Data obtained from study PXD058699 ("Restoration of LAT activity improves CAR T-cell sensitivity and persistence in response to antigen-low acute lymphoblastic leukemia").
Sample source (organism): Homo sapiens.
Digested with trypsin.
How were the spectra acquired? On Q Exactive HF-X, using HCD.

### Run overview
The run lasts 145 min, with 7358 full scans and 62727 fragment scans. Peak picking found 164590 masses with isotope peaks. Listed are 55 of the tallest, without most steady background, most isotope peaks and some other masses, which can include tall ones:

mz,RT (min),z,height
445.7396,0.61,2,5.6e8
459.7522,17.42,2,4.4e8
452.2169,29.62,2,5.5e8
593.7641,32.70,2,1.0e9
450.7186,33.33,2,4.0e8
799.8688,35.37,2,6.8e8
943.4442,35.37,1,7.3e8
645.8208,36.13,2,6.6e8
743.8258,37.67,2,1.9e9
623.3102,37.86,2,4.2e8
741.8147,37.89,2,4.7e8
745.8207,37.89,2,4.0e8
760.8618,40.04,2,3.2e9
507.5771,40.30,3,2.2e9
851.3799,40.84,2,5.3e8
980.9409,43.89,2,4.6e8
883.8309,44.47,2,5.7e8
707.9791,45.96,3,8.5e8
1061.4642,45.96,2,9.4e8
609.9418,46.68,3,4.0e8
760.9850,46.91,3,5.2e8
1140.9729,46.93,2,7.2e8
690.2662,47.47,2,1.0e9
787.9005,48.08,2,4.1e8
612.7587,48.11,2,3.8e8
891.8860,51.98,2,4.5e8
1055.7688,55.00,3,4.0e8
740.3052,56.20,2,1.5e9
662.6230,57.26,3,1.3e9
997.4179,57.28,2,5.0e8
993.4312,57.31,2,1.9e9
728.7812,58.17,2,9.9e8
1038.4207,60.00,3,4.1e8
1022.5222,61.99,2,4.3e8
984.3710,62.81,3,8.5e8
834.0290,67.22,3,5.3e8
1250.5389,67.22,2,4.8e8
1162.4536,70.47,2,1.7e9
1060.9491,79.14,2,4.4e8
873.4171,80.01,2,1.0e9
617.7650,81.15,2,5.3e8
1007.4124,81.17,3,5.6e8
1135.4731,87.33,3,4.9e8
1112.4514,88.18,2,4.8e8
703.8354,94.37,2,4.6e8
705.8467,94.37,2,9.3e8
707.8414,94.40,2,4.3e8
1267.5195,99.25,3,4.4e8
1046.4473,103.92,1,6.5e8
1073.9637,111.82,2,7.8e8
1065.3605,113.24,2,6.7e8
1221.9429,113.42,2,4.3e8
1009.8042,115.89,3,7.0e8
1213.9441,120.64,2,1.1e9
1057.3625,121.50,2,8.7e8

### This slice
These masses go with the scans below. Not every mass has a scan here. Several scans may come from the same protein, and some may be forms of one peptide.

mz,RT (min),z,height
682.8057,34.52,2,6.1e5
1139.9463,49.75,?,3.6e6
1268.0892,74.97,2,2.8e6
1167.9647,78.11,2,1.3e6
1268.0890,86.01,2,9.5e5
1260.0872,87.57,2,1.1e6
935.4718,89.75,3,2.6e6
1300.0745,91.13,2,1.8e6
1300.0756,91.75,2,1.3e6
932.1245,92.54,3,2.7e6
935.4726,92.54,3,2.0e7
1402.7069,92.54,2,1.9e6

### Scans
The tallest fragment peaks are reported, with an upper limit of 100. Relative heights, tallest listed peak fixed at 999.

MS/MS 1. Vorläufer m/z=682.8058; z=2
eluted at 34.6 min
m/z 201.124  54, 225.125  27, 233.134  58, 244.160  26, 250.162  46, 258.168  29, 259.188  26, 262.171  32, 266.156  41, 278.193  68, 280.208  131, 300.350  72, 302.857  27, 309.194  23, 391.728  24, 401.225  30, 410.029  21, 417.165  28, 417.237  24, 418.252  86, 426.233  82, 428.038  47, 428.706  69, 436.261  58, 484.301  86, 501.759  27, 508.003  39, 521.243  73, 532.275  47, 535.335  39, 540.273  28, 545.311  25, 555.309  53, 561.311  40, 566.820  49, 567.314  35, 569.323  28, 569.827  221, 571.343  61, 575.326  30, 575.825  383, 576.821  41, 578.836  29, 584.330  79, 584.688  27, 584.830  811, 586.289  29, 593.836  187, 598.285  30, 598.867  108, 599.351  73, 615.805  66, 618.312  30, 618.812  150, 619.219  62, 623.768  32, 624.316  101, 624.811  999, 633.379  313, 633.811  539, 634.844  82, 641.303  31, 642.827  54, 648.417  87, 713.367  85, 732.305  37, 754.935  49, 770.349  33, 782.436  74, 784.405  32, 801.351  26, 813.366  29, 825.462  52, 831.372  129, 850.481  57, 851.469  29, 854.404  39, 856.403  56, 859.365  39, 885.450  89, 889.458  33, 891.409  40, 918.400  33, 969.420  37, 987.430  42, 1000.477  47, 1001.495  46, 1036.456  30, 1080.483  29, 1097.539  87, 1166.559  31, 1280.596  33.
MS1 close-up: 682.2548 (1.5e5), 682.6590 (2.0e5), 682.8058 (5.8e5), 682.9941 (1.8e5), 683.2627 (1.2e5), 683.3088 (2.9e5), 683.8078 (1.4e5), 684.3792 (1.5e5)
What each peak is: 280.208 = y2 +VR[+6.0201] | 250.162 = b2 +SR[+6.0201] | 417.165 = b3 +S[+79.9663] | 619.219 = b5 +SD | 732.305 = b6 +I | 831.372 = b7 +V | 918.400 = b8 +S | 436.261 = y4-H3PO4 | 535.335 = y5-H3PO4 | 648.417 = y6-H3PO4 | 850.481 = y8-H3PO4 | 233.134 = b2-NH3 | 521.243 = b5-H3PO4 | 813.366 = b7-H2O | 987.430 = b9-H3PO4 | 633.811 = p-H3PO4²⁺
Putative peptide: SR[+6.0201]S[+79.9663]SDIVSS[+79.9663]VR[+6.0201]
Match confidence: weak, 60%
Other possibilities: SR[+6.0201]SS[+79.9663]DIVSS[+79.9663]VR[+6.0201] - very weak, 20%
Too few site-determining ions to place the modification firmly.

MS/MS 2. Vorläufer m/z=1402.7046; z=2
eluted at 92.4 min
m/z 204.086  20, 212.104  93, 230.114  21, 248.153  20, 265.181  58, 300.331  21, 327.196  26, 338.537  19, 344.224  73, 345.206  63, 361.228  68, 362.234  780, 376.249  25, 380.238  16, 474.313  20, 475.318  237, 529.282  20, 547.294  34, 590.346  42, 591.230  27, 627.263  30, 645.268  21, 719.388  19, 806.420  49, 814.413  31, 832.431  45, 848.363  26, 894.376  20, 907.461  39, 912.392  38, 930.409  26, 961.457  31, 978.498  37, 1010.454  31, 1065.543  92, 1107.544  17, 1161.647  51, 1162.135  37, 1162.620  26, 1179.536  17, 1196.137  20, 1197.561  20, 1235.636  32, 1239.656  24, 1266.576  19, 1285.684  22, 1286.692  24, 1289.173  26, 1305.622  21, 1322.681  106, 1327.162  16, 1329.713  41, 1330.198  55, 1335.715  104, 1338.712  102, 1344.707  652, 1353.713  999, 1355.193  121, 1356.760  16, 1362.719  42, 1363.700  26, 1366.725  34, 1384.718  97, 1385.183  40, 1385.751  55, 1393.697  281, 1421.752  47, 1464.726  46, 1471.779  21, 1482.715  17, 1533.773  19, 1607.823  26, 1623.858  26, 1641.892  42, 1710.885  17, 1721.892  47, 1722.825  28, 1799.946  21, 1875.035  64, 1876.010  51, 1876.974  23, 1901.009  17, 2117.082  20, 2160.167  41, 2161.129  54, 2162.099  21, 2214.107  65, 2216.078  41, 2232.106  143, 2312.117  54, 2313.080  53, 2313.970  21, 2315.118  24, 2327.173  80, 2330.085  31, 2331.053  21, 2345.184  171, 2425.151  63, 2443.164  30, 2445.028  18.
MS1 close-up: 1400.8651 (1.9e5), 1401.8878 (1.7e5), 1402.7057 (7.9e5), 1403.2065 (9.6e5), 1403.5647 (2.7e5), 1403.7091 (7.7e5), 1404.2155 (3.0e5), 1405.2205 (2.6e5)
What each peak is: 265.181 = y2 +NK[+4.0251] | 362.234 = y3 +P | 475.318 = y4 +I | 590.346 = y5 +D | 719.388 = y6 +E | 806.420 = y7 +S | 907.461 = y8 +T | 978.498 = y9 +A | 1065.543 = y10 +S | 1235.636 = y12 +GI | 1322.681 = y13 +S | 1421.752 = y14 +V | 1607.823 = y16 +SV | 1875.035 = y19 +PGL | 2160.167 = y22 +PST | 1161.647 = y23²⁺ +R[+6.0201] | 645.268 = b5 | 930.409 = b8 +PST | 1197.561 = b11 +PGL | 1482.715 = b14 +SVV | 2330.085 = b23 | 2443.164 = b24 +I | 248.153 = y2-NH3 | 344.224 = y3-H2O | 345.206 = y3-NH3 | 1305.622 = y13-NH3 | 1196.137 = y24-H3PO4²⁺ | 1239.656 = y25-H3PO4²⁺ | 1289.173 = y26-H3PO4²⁺ | 547.294 = b5-H3PO4 | 627.263 = b5-H2O | 832.431 = b8-H3PO4 | 912.392 = b8-H2O | 1179.536 = b11-H2O | 1266.576 = b12-H2O | 1285.684 = b13-H3PO4 | 1464.726 = b14-H2O | 1471.779 = b15-H3PO4 | 1641.892 = b17-H3PO4 | 1722.825 = b17-NH3 | 1799.946 = b19-H3PO4 | 1901.009 = b20-H3PO4 | 2117.082 = b22-H3PO4 | 2232.106 = b23-H3PO4 | 2312.117 = b23-H2O | 2313.080 = b23-NH3 | 2345.184 = b24-H3PO4 | 2425.151 = b24-H2O | 1353.713 = p-H3PO4²⁺ | 1393.697 = p-H2O²⁺ | 212.104 = int PN | 1286.692 = b13-H3PO4 M+1
Putative peptide: EVSS[+79.9663]R[+6.0201]PSTPGLSVVSGISATSEDIPNK[+4.0251]
Match confidence: weak, 50%
Other possibilities: EVS[+79.9663]SR[+6.0201]PSTPGLSVVSGISATSEDIPNK[+4.0251] - weak, 45%
Too few site-determining ions to place the modification firmly.

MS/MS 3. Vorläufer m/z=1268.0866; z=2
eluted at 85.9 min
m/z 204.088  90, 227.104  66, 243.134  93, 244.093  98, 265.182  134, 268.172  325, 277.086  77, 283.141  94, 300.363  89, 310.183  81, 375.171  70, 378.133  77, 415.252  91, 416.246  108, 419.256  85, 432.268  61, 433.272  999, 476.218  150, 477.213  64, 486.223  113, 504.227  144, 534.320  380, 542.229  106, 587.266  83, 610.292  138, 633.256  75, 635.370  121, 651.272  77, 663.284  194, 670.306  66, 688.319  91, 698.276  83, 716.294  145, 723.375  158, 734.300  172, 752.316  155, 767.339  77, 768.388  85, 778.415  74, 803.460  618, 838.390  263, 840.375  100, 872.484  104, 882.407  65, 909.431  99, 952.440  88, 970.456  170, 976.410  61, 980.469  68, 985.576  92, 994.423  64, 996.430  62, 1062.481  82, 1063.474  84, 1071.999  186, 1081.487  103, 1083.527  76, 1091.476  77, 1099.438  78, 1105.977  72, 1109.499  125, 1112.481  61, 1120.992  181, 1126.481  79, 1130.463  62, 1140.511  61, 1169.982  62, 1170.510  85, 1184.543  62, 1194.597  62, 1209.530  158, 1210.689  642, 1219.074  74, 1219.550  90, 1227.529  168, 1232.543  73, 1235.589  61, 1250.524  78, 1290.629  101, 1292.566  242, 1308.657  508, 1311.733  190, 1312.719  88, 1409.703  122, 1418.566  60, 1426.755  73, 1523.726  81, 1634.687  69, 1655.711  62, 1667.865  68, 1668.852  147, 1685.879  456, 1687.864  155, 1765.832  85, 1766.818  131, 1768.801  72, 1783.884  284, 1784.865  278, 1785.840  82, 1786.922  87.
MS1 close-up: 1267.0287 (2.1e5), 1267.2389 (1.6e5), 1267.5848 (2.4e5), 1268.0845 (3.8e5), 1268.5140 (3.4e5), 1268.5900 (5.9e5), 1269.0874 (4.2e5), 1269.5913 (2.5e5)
What each peak is: 265.182 = y2 +NK[+4.0251] | 433.272 = y4 +PA | 534.320 = y5 +T | 635.370 = y6 +T | 803.460 = y8 +PA | 970.456 = y9 +S[+79.9663] | 1083.527 = y10 +L | 1308.657 = y12 +PQ | 1409.703 = y13 +T | 1523.726 = y14 +N | 1783.884 = y16 +PY | 504.227 = b5 | 651.272 = b6 +M[+15.9949] | 752.316 = b7 +T | 1126.481 = b10 +PYN | 1227.529 = b11 +T | 416.246 = y4-NH3 | 872.484 = y9-H3PO4 | 952.440 = y9-H2O | 985.576 = y10-H3PO4 | 1210.689 = y12-H3PO4 | 1290.629 = y12-H2O | 1311.733 = y13-H3PO4 | 1685.879 = y16-H3PO4 | 1765.832 = y16-H2O | 1766.818 = y16-NH3 | 1786.922 = y17-H3PO4 | 1071.999 = y19-H2O²⁺ | 244.093 = b3-H2O | 486.223 = b5-H2O | 587.266 = b6-CH4SO | 633.256 = b6-H2O | 688.319 = b7-CH4SO | 734.300 = b7-H2O | 994.423 = b9-H2O | 1062.481 = b10-CH4SO | 1209.530 = b11-H2O | 243.134 = int LE | 277.086 = int EM[+15.9949] | 283.141 = int PAN | 375.171 = int PYN | 378.133 = int EM[+15.9949]T | 476.218 = int TPYN
Putative peptide: SSSLEM[+15.9949]TPYNTPQLS[+79.9663]PATTPANK[+4.0251]
Match confidence: very strong, 99%

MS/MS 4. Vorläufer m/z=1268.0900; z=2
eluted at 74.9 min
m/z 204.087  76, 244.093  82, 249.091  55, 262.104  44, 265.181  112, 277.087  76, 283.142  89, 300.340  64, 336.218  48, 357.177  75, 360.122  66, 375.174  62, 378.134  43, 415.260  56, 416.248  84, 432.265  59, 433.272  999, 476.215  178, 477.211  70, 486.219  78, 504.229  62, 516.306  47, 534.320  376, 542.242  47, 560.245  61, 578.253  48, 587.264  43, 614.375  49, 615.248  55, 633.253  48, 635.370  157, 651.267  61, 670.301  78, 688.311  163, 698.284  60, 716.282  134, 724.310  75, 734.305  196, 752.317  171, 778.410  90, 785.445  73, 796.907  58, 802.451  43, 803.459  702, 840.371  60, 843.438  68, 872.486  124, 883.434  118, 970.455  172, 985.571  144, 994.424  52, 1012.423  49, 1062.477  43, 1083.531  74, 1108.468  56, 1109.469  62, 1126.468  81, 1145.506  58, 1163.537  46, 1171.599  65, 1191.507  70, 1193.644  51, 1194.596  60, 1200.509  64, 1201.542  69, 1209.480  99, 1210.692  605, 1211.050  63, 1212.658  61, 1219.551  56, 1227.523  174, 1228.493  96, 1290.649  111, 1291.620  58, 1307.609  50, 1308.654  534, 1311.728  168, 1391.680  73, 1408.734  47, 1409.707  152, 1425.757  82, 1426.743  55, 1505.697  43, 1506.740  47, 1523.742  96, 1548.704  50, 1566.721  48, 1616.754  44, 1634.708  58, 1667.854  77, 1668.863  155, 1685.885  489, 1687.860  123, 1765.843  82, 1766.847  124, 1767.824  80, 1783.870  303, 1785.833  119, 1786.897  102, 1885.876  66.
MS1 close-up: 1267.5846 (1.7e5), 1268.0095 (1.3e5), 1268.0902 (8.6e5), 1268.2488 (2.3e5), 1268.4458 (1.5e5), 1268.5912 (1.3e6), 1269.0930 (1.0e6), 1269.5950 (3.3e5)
The same precursor as scan 3, but 11 min earlier. Shared peaks include that scan's y6, y8, y9, y10, y12, y13, y14 and y16.
What each peak is: 265.181 = y2 +NK[+4.0251] | 336.218 = y3 +A | 433.272 = y4 +P | 534.320 = y5 +T | 635.370 = y6 +T | 803.459 = y8 +PA | 970.455 = y9 +S[+79.9663] | 1083.531 = y10 +L | 1308.654 = y12 +PQ | 1409.707 = y13 +T | 1523.742 = y14 +N | 1783.870 = y16 +PY | 262.104 = b3 +SSS | 504.229 = b5 +LE | 651.267 = b6 +M[+15.9949] | 752.317 = b7 +T | 1012.423 = b9 +PY | 1126.468 = b10 +N | 1227.523 = b11 +T | 415.260 = y4-H2O | 416.248 = y4-NH3 | 516.306 = y5-H2O | 785.445 = y8-H2O | 872.486 = y9-H3PO4 | 985.571 = y10-H3PO4 | 1290.649 = y12-H2O | 1291.620 = y12-NH3 | 1311.728 = y13-H3PO4 | 1391.680 = y13-H2O | 1425.757 = y14-H3PO4 | 1685.885 = y16-H3PO4 | 1765.843 = y16-H2O | 1766.847 = y16-NH3 | 843.438 = y16-H3PO4²⁺ | 883.434 = y16-H2O²⁺ | 244.093 = b3-H2O | 357.177 = b4-H2O | 486.219 = b5-H2O | 633.253 = b6-H2O | 688.311 = b7-CH4SO | 734.305 = b7-H2O | 994.424 = b9-H2O | 1062.477 = b10-CH4SO | 1108.468 = b10-H2O | 1548.704 = b14-NH3 | 249.091 = int M[+15.9949]T | 277.087 = int EM[+15.9949] | 283.142 = int PAN | 360.122 = int EM[+15.9949]T-H2O | 378.134 = int EM[+15.9949]T | 476.215 = int TPYN | 1109.469 = b10-H2O M+1
Putative peptide: SSSLEM[+15.9949]TPYNTPQLS[+79.9663]PATTPANK[+4.0251]
Match confidence: very strong, 99%

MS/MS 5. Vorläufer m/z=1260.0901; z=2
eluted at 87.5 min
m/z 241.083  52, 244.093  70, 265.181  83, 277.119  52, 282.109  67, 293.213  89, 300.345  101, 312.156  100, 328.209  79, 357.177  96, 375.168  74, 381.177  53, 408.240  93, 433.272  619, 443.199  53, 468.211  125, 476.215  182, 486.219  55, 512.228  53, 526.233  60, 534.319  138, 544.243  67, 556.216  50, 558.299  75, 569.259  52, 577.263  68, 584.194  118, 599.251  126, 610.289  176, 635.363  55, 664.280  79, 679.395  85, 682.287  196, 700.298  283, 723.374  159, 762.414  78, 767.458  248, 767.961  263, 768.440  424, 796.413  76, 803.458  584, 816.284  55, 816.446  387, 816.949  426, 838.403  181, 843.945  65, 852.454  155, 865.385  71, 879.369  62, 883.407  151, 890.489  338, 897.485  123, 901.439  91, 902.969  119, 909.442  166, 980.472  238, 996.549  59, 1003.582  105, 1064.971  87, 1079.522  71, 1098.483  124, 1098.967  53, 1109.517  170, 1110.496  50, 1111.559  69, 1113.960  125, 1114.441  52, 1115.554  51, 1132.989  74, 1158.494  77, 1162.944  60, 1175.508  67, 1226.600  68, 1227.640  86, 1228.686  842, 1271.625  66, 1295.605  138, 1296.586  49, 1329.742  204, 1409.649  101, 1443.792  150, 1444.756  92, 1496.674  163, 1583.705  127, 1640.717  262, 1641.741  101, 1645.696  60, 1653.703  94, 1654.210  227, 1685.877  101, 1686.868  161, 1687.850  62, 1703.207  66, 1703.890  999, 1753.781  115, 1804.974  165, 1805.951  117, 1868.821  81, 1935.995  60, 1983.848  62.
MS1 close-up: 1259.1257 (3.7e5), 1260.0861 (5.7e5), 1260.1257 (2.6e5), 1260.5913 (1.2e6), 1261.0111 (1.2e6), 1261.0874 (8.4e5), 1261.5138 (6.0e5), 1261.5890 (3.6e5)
Compared with scan 3, this peptide measures about 15.99 Da lighter. Shared peaks include scan 3's y2, y4, y5, y6 and y8.
What each peak is: 265.181 = y2 +NK[+4.0251] | 433.272 = y4 +PA | 534.319 = y5 +T | 635.363 = y6 +T | 803.458 = y8 +PA | 890.489 = y9 +S | 1003.582 = y10 +L | 1228.686 = y12 +PQ | 1329.742 = y13 +T | 1443.792 = y14 +N | 1703.890 = y16 +PY | 852.454 = y16²⁺ | 1804.974 = y17 +T | 902.969 = y17²⁺ | 1935.995 = y18 +M | 584.194 = b5 | 816.284 = b7 +MT | 1685.877 = y16-H2O | 1686.868 = y16-NH3 | 843.945 = y16-NH3²⁺ | 244.093 = b3-H3PO4 | 357.177 = b4-H3PO4 | 486.219 = b5-H3PO4 | 375.168 = int PYN | 476.215 = int TPYN
Putative peptide: S[+79.9663]SSLEMTPYNTPQLSPATTPANK[+4.0251]
Match confidence: weak, 50%
Other possibilities: SSS[+79.9663]LEMTPYNTPQLSPATTPANK[+4.0251] - very weak, 35%; SS[+79.9663]SLEMTPYNTPQLSPATTPANK[+4.0251] - very weak, 15%
Too few site-determining ions to place the modification firmly.

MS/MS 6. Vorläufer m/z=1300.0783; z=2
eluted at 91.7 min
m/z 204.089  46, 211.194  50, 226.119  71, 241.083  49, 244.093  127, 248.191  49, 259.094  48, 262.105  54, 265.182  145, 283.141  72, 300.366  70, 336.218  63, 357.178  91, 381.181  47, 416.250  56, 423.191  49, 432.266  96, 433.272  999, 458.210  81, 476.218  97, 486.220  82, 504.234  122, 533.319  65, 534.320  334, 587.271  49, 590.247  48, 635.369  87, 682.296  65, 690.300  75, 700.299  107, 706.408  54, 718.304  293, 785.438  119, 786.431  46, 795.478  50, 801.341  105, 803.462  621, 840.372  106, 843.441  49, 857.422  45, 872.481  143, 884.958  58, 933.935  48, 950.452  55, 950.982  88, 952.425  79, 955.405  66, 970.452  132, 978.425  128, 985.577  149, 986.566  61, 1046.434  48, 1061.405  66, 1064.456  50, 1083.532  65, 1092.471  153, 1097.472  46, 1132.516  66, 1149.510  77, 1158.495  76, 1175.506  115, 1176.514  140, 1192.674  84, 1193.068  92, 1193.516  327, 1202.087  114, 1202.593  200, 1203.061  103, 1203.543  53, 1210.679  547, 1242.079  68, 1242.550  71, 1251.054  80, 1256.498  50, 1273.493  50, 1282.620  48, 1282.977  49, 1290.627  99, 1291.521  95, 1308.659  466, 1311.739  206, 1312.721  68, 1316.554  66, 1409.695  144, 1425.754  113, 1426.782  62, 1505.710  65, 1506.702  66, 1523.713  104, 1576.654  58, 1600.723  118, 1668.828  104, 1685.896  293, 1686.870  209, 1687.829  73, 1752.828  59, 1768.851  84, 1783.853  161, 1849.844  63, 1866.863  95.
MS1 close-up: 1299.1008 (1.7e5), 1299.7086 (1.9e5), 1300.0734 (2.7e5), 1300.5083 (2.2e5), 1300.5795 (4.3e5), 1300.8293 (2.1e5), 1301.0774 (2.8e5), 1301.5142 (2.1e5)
Against scan 4, this peptide measures about 63.98 Da heavier. Shared peaks include that scan's y6, y8, y9, y10, y12, y13, y14 and y16.
What each peak is: 265.182 = y2 +NK[+4.0251] | 336.218 = y3 +A | 433.272 = y4 +P | 534.320 = y5 +T | 635.369 = y6 +T | 706.408 = y7 +A | 803.462 = y8 +P | 970.452 = y9 +S[+79.9663] | 1083.532 = y10 +L | 1308.659 = y12 +PQ | 1409.695 = y13 +T | 1523.713 = y14 +N | 1783.853 = y16 +PY | 262.105 = b3 +SSS | 504.234 = b5 +LE | 416.250 = y4-NH3 | 785.438 = y8-H2O | 786.431 = y8-NH3 | 872.481 = y9-H3PO4 | 952.425 = y9-H2O | 985.577 = y10-H3PO4 | 1210.679 = y12-H3PO4 | 1290.627 = y12-H2O | 1311.739 = y13-H3PO4 | 1425.754 = y14-H3PO4 | 1505.710 = y14-H2O | 1506.702 = y14-NH3 | 1685.896 = y16-H3PO4 | 843.441 = y16-H3PO4²⁺ | 1866.863 = y17-H3PO4 | 933.935 = y17-H3PO4²⁺ | 244.093 = b3-H2O | 357.178 = b4-H2O | 486.220 = b5-H2O | 718.304 = b7-H3PO4 | 978.425 = b9-H3PO4 | 1092.471 = b10-H3PO4 | 1193.516 = b11-H3PO4 | 1273.493 = b11-H2O | 226.119 = int PQ | 283.141 = int PAN | 476.218 = int PYNT
Putative peptide: SSSLEMT[+79.9663]PYNTPQLS[+79.9663]PATTPANK[+4.0251]
Match confidence: very strong, 98%

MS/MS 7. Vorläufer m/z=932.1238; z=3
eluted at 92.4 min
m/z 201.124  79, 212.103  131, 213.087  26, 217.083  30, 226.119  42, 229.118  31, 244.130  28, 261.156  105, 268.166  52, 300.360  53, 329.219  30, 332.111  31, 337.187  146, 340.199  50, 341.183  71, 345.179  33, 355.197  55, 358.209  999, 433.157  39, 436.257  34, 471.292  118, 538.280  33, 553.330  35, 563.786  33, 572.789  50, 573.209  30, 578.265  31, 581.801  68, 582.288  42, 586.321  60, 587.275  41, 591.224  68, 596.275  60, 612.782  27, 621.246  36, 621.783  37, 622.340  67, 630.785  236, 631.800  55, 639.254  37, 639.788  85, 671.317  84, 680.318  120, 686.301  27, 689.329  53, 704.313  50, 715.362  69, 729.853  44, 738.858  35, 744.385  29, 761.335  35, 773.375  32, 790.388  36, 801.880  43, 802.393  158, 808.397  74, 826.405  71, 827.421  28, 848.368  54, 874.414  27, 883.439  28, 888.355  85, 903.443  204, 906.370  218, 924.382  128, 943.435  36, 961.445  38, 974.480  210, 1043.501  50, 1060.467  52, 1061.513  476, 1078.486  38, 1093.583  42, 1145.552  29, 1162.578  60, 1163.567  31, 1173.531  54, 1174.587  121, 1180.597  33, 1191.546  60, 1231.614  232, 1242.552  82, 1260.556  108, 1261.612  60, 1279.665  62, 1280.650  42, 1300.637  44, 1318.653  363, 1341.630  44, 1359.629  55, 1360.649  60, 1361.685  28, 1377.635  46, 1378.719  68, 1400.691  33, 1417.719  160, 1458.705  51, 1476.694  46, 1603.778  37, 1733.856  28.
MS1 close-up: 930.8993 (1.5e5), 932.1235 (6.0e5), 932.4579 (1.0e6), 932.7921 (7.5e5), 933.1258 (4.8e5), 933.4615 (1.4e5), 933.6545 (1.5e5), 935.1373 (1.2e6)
What each peak is: 261.156 = y2 +NK | 358.209 = y3 +P | 471.292 = y4 +I | 586.321 = y5 +D | 715.362 = y6 +E | 802.393 = y7 +S | 903.443 = y8 +T | 974.480 = y9 +A | 1061.513 = y10 +S | 1174.587 = y11 +I | 1231.614 = y12 +G | 1318.653 = y13 +S | 1417.719 = y14 +V | 229.118 = b2 +EV | 639.254 = b5 +S[+79.9663]SR | 924.382 = b8 +PST | 1191.546 = b11 +PGL | 596.275 = b11²⁺ | 639.788 = b12²⁺ +S | 1377.635 = b13 +V | 689.329 = b13²⁺ | 1476.694 = b14 +V | 738.858 = b14²⁺ | 1733.856 = b17 +SGI | 244.130 = y2-NH3 | 340.199 = y3-H2O | 341.183 = y3-NH3 | 1043.501 = y10-H2O | 1300.637 = y13-H2O | 1400.691 = y14-NH3 | 621.246 = b5-H2O | 826.405 = b8-H3PO4 | 906.370 = b8-H2O | 1173.531 = b11-H2O | 587.275 = b11-H2O²⁺ | 1180.597 = b12-H3PO4 | 1260.556 = b12-H2O | 630.785 = b12-H2O²⁺ | 1279.665 = b13-H3PO4 | 1359.629 = b13-H2O | 680.318 = b13-H2O²⁺ | 1378.719 = b14-H3PO4 | 1458.705 = b14-H2O | 729.853 = b14-H2O²⁺ | 773.375 = b15-H2O²⁺ | 801.880 = b16-H2O²⁺ | 201.124 = a2 | 212.103 = int PN | 217.083 = int SE | 268.166 = int PGL | 332.111 = int SED | 345.179 = int SGIS | 355.197 = int PGLS | 433.157 = int TSED
Putative peptide: EVS[+79.9663]SRPSTPGLSVVSGISATSEDIPNK
Match confidence: weak, 55%
Other possibilities: EVSS[+79.9663]RPSTPGLSVVSGISATSEDIPNK - very weak, 35%
Too few site-determining ions to place the modification firmly.

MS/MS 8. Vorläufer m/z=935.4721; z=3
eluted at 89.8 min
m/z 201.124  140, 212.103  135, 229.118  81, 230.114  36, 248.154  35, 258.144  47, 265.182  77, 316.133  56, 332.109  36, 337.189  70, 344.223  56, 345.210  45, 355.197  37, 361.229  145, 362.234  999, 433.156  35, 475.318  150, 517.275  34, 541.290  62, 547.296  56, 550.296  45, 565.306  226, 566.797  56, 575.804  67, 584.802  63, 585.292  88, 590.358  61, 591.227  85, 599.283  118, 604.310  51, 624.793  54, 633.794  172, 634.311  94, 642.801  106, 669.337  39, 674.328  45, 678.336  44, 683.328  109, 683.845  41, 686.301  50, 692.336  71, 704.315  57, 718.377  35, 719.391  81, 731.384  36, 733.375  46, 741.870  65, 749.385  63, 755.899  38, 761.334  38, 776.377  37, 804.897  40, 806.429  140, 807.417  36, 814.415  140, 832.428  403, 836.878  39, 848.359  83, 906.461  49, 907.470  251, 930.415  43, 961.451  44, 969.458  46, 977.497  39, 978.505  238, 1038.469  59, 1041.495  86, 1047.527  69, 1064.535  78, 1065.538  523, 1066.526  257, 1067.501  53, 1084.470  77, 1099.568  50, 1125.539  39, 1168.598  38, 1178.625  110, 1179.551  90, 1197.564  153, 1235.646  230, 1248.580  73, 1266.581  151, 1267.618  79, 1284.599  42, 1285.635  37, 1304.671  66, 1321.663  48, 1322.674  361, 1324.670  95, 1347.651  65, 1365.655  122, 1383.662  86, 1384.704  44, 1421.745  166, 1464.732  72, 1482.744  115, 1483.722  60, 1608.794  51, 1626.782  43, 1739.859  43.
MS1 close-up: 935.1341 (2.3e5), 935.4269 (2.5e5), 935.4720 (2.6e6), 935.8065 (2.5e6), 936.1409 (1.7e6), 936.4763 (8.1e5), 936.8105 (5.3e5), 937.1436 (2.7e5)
What each peak is: 265.182 = y2 +NK[+4.0251] | 362.234 = y3 +P | 475.318 = y4 +I | 719.391 = y6 +ED | 806.429 = y7 +S | 907.470 = y8 +T | 978.505 = y9 +A | 1065.538 = y10 +S | 1178.625 = y11 +I | 1235.646 = y12 +G | 1322.674 = y13 +S | 1421.745 = y14 +V | 229.118 = b2 +EV | 565.306 = b5 +SSR[+6.0201] | 749.385 = b7 +PS | 930.415 = b8 +T[+79.9663] | 1084.470 = b10 +PG | 1197.564 = b11 +L | 599.283 = b11²⁺ | 1284.599 = b12 +S | 642.801 = b12²⁺ | 1383.662 = b13 +V | 692.336 = b13²⁺ | 1482.744 = b14 +V | 741.870 = b14²⁺ | 1626.782 = b16 +SG | 1739.859 = b17 +I | 248.154 = y2-NH3 | 344.223 = y3-H2O | 345.210 = y3-NH3 | 1047.527 = y10-H2O | 1304.671 = y13-H2O | 547.296 = b5-H2O | 731.384 = b7-H2O | 832.428 = b8-H3PO4 | 1179.551 = b11-H2O | 550.296 = b11-H3PO4²⁺ | 1266.581 = b12-H2O | 633.794 = b12-H2O²⁺ | 1365.655 = b13-H2O | 683.328 = b13-H2O²⁺ | 1464.732 = b14-H2O | 776.377 = b15-H2O²⁺ | 1608.794 = b16-H2O | 804.897 = b16-H2O²⁺ | 201.124 = a2 | 212.103 = int PN | 258.144 = int GLS | 332.109 = int SED | 355.197 = int PGLS | 433.156 = int TSED
Putative peptide: EVSSR[+6.0201]PST[+79.9663]PGLSVVSGISATSEDIPNK[+4.0251]
Match confidence: strong, 95%

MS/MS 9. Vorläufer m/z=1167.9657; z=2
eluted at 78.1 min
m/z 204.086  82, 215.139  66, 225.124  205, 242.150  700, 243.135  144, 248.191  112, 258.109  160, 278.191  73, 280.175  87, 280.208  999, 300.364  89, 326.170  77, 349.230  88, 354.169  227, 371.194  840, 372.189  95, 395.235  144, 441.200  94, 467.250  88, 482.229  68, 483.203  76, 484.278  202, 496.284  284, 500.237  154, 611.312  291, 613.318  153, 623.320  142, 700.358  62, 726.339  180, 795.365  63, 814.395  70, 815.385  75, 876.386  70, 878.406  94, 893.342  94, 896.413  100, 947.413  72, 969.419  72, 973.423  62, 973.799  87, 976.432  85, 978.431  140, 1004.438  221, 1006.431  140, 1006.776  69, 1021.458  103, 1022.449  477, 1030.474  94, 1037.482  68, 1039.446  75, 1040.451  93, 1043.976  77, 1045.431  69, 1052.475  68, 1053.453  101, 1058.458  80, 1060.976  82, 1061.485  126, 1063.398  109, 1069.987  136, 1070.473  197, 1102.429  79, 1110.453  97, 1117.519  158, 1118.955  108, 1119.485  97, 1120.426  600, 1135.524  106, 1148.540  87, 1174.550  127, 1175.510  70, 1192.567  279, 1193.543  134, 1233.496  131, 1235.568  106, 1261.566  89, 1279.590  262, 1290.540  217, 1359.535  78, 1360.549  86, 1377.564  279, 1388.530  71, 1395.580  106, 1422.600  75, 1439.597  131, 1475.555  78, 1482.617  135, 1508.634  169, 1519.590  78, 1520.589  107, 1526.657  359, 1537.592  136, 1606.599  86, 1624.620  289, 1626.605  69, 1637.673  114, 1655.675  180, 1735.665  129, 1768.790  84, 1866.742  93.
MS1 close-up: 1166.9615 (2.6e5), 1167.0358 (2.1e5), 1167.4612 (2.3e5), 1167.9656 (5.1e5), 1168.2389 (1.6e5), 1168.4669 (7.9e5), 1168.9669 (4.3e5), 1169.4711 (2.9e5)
What each peak is: 280.208 = y2 +VR[+6.0201] | 395.235 = y3 +D | 496.284 = y4 +T | 611.312 = y5 +D | 726.339 = y6 +D | 893.342 = y7 +S[+79.9663] | 1388.530 = y12 | 1475.555 = y13 +S | 242.150 = b2 +LQ | 371.194 = b3 +E | 484.278 = b4 +L | 613.318 = b5 +E | 700.358 = b6 +S | 947.413 = b8 +C[+57.0215]S | 1004.438 = b9 +G | 1117.519 = b10 +L | 1174.550 = b11 +G | 795.365 = y7-H3PO4 | 896.413 = y8-H3PO4 | 1063.398 = y9-H3PO4 | 1120.426 = y10-H3PO4 | 1233.496 = y11-H3PO4 | 1290.540 = y12-H3PO4 | 1377.564 = y13-H3PO4 | 1537.592 = y14-H3PO4 | 1624.620 = y15-H3PO4 | 1866.742 = y17-H3PO4 | 1102.429 = y19-H2O²⁺ | 225.124 = b2-NH3 | 354.169 = b3-NH3 | 467.250 = b4-NH3 | 215.139 = int EL-CO | 243.135 = int EL | 258.109 = int QE | 500.237 = int QELE
Putative peptide: LQELESC[+57.0215]SGLGS[+79.9663]TS[+79.9663]DDTDVR[+6.0201]
Match confidence: strong, 90%

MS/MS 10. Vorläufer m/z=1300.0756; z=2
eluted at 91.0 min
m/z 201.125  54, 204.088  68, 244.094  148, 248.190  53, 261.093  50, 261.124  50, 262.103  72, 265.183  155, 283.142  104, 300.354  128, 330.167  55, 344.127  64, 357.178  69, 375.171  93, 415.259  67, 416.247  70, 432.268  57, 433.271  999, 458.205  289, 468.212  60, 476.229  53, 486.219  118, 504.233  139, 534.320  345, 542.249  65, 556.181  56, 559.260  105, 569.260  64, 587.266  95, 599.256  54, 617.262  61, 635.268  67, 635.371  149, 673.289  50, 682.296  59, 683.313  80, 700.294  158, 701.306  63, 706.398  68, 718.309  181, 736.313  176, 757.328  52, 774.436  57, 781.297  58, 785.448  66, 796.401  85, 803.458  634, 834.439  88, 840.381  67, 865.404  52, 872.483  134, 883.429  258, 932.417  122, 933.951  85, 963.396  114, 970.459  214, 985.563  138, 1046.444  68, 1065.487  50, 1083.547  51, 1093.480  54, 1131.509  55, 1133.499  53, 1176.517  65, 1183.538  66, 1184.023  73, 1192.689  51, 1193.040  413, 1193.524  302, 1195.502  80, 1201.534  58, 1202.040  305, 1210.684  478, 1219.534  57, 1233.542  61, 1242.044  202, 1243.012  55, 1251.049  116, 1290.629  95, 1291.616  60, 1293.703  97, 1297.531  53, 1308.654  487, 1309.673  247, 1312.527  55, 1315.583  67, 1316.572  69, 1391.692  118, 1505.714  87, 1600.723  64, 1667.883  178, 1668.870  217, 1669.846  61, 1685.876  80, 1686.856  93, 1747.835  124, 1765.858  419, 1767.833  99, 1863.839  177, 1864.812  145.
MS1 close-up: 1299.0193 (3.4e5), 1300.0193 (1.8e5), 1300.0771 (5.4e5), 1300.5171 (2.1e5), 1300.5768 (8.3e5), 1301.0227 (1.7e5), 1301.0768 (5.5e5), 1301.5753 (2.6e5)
Same precursor as scan 6. A modification may sit on another residue here, which would move the fragments between the two sites. Recurring here: that scan's y4, y5, y6, y7, y8, y9, y10 and y12.
What each peak is: 265.183 = y2 +NK[+4.0251] | 433.271 = y4 +PA | 534.320 = y5 +T | 635.371 = y6 +T | 706.398 = y7 +A | 803.458 = y8 +P | 970.459 = y9 +S[+79.9663] | 1083.547 = y10 +L | 1308.654 = y12 +PQ | 1863.839 = y16 | 932.417 = y16²⁺ | 262.103 = b3 +SSS | 504.233 = b5 +LE | 635.268 = b6 +M | 736.313 = b7 +T | 415.259 = y4-H2O | 416.247 = y4-NH3 | 785.448 = y8-H2O | 872.483 = y9-H3PO4 | 985.563 = y10-H3PO4 | 1210.684 = y12-H3PO4 | 1290.629 = y12-H2O | 1291.616 = y12-NH3 | 1391.692 = y13-H3PO4 | 1505.714 = y14-H3PO4 | 1765.858 = y16-H3PO4 | 883.429 = y16-H3PO4²⁺ | 933.951 = y17-H3PO4²⁺ | 244.094 = b3-H2O | 357.178 = b4-H2O | 486.219 = b5-H2O | 617.262 = b6-H2O | 718.309 = b7-H2O | 1193.524 = b11-H3PO4 | 201.125 = int SL | 261.093 = int EM | 261.124 = int PY | 283.142 = int PAN | 330.167 = int SLE | 556.181 = int PYNT[+79.9663] | 781.297 = int PYNT[+79.9663]PQ
Putative peptide: SSSLEMTPYNT[+79.9663]PQLS[+79.9663]PATTPANK[+4.0251]
Match confidence: very strong, 99%

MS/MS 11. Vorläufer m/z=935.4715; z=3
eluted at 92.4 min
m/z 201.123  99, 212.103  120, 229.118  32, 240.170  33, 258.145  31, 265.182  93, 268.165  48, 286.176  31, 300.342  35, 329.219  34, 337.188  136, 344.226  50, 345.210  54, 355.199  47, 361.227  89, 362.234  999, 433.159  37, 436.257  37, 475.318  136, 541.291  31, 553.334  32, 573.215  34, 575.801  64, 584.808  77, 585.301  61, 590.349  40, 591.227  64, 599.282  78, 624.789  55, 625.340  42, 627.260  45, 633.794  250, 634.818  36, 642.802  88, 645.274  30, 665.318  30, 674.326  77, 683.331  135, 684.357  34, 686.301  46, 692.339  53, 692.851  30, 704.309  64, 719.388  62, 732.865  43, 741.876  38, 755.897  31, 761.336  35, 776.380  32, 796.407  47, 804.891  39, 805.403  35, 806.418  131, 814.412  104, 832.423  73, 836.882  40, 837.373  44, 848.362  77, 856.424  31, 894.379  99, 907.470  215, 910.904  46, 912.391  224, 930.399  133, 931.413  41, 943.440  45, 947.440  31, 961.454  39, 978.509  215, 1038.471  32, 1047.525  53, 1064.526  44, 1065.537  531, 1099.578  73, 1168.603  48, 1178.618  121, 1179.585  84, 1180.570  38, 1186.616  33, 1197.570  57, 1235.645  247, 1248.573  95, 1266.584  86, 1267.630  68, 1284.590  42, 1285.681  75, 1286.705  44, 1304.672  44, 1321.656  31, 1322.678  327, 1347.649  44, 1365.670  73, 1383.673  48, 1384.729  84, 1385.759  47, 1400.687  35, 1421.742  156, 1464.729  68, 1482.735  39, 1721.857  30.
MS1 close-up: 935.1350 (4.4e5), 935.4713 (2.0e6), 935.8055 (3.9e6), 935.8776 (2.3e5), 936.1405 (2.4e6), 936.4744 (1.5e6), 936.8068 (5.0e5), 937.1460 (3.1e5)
Same precursor as scan 8, but 3 min later. A modification may sit on another residue here, which would move the fragments between the two sites. Recurring here: scan 8's y7, y8, y9, y10, y11, y12, y13 and y14.
What each peak is: 265.182 = y2 +NK[+4.0251] | 362.234 = y3 +P | 475.318 = y4 +I | 590.349 = y5 +D | 719.388 = y6 +E | 806.418 = y7 +S | 907.470 = y8 +T | 978.509 = y9 +A | 1065.537 = y10 +S | 1178.618 = y11 +I | 1235.645 = y12 +G | 1322.678 = y13 +S | 1421.742 = y14 +V | 229.118 = b2 +EV | 645.274 = b5 +S[+79.9663]SR[+6.0201] | 930.399 = b8 +PST | 1197.570 = b11 +PGL | 599.282 = b11²⁺ | 1284.590 = b12 +S | 642.802 = b12²⁺ | 1383.673 = b13 +V | 692.339 = b13²⁺ | 1482.735 = b14 +V | 741.876 = b14²⁺ | 344.226 = y3-H2O | 345.210 = y3-NH3 | 1047.525 = y10-H2O | 1304.672 = y13-H2O | 627.260 = b5-H2O | 832.423 = b8-H3PO4 | 912.391 = b8-H2O | 1099.578 = b11-H3PO4 | 1186.616 = b12-H3PO4 | 1266.584 = b12-H2O | 633.794 = b12-H2O²⁺ | 1285.681 = b13-H3PO4 | 1365.670 = b13-H2O | 683.331 = b13-H2O²⁺ | 1464.729 = b14-H2O | 732.865 = b14-H2O²⁺ | 776.380 = b15-H2O²⁺ | 804.891 = b16-H2O²⁺ | 1721.857 = b17-H2O | 201.123 = a2 | 212.103 = int PN | 258.145 = int GLS | 268.165 = int PGL | 286.176 = int SVV | 355.199 = int PGLS | 433.159 = int TSED | 553.334 = int PGLSVV
Putative peptide: EVS[+79.9663]SR[+6.0201]PSTPGLSVVSGISATSEDIPNK[+4.0251]
Match confidence: moderate, 65%
Other possibilities: EVSS[+79.9663]R[+6.0201]PSTPGLSVVSGISATSEDIPNK[+4.0251] - very weak, 30%
Too few site-determining ions to place the modification firmly.

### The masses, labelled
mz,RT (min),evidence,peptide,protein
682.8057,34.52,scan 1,SR[+6.0201]S[+79.9663]SDIVSS[+79.9663]VR[+6.0201] (site uncertain),GAPVD1
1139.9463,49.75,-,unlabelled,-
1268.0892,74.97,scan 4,SSSLEM[+15.9949]TPYNTPQLS[+79.9663]PATTPANK[+4.0251],GAPVD1
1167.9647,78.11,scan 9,LQELESC[+57.0215]SGLGS[+79.9663]TS[+79.9663]DDTDVR[+6.0201],GAPVD1
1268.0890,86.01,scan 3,SSSLEM[+15.9949]TPYNTPQLS[+79.9663]PATTPANK[+4.0251],GAPVD1
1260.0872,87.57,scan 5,S[+79.9663]SSLEMTPYNTPQLSPATTPANK[+4.0251] (site uncertain),GAPVD1
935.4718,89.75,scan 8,EVSSR[+6.0201]PST[+79.9663]PGLSVVSGISATSEDIPNK[+4.0251],GAPVD1
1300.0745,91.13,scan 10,SSSLEMTPYNT[+79.9663]PQLS[+79.9663]PATTPANK[+4.0251],GAPVD1
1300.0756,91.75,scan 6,SSSLEMT[+79.9663]PYNTPQLS[+79.9663]PATTPANK[+4.0251],GAPVD1
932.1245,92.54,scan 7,EVS[+79.9663]SRPSTPGLSVVSGISATSEDIPNK (site uncertain),GAPVD1
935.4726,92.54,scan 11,EVS[+79.9663]SR[+6.0201]PSTPGLSVVSGISATSEDIPNK[+4.0251] (site uncertain),GAPVD1
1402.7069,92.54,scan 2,EVSS[+79.9663]R[+6.0201]PSTPGLSVVSGISATSEDIPNK[+4.0251] (site uncertain),GAPVD1

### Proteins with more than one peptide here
- Scans 1, 2, 3, 4, 5, 6, 7, 8, 9, 10 and 11: 4 peptides of GTPase-activating protein and VPS9 domain-containing protein 1 (GAPVD1, Q14C86). These scans cover residues 452-474, 735-781 and 900-910 of its 1478 residues.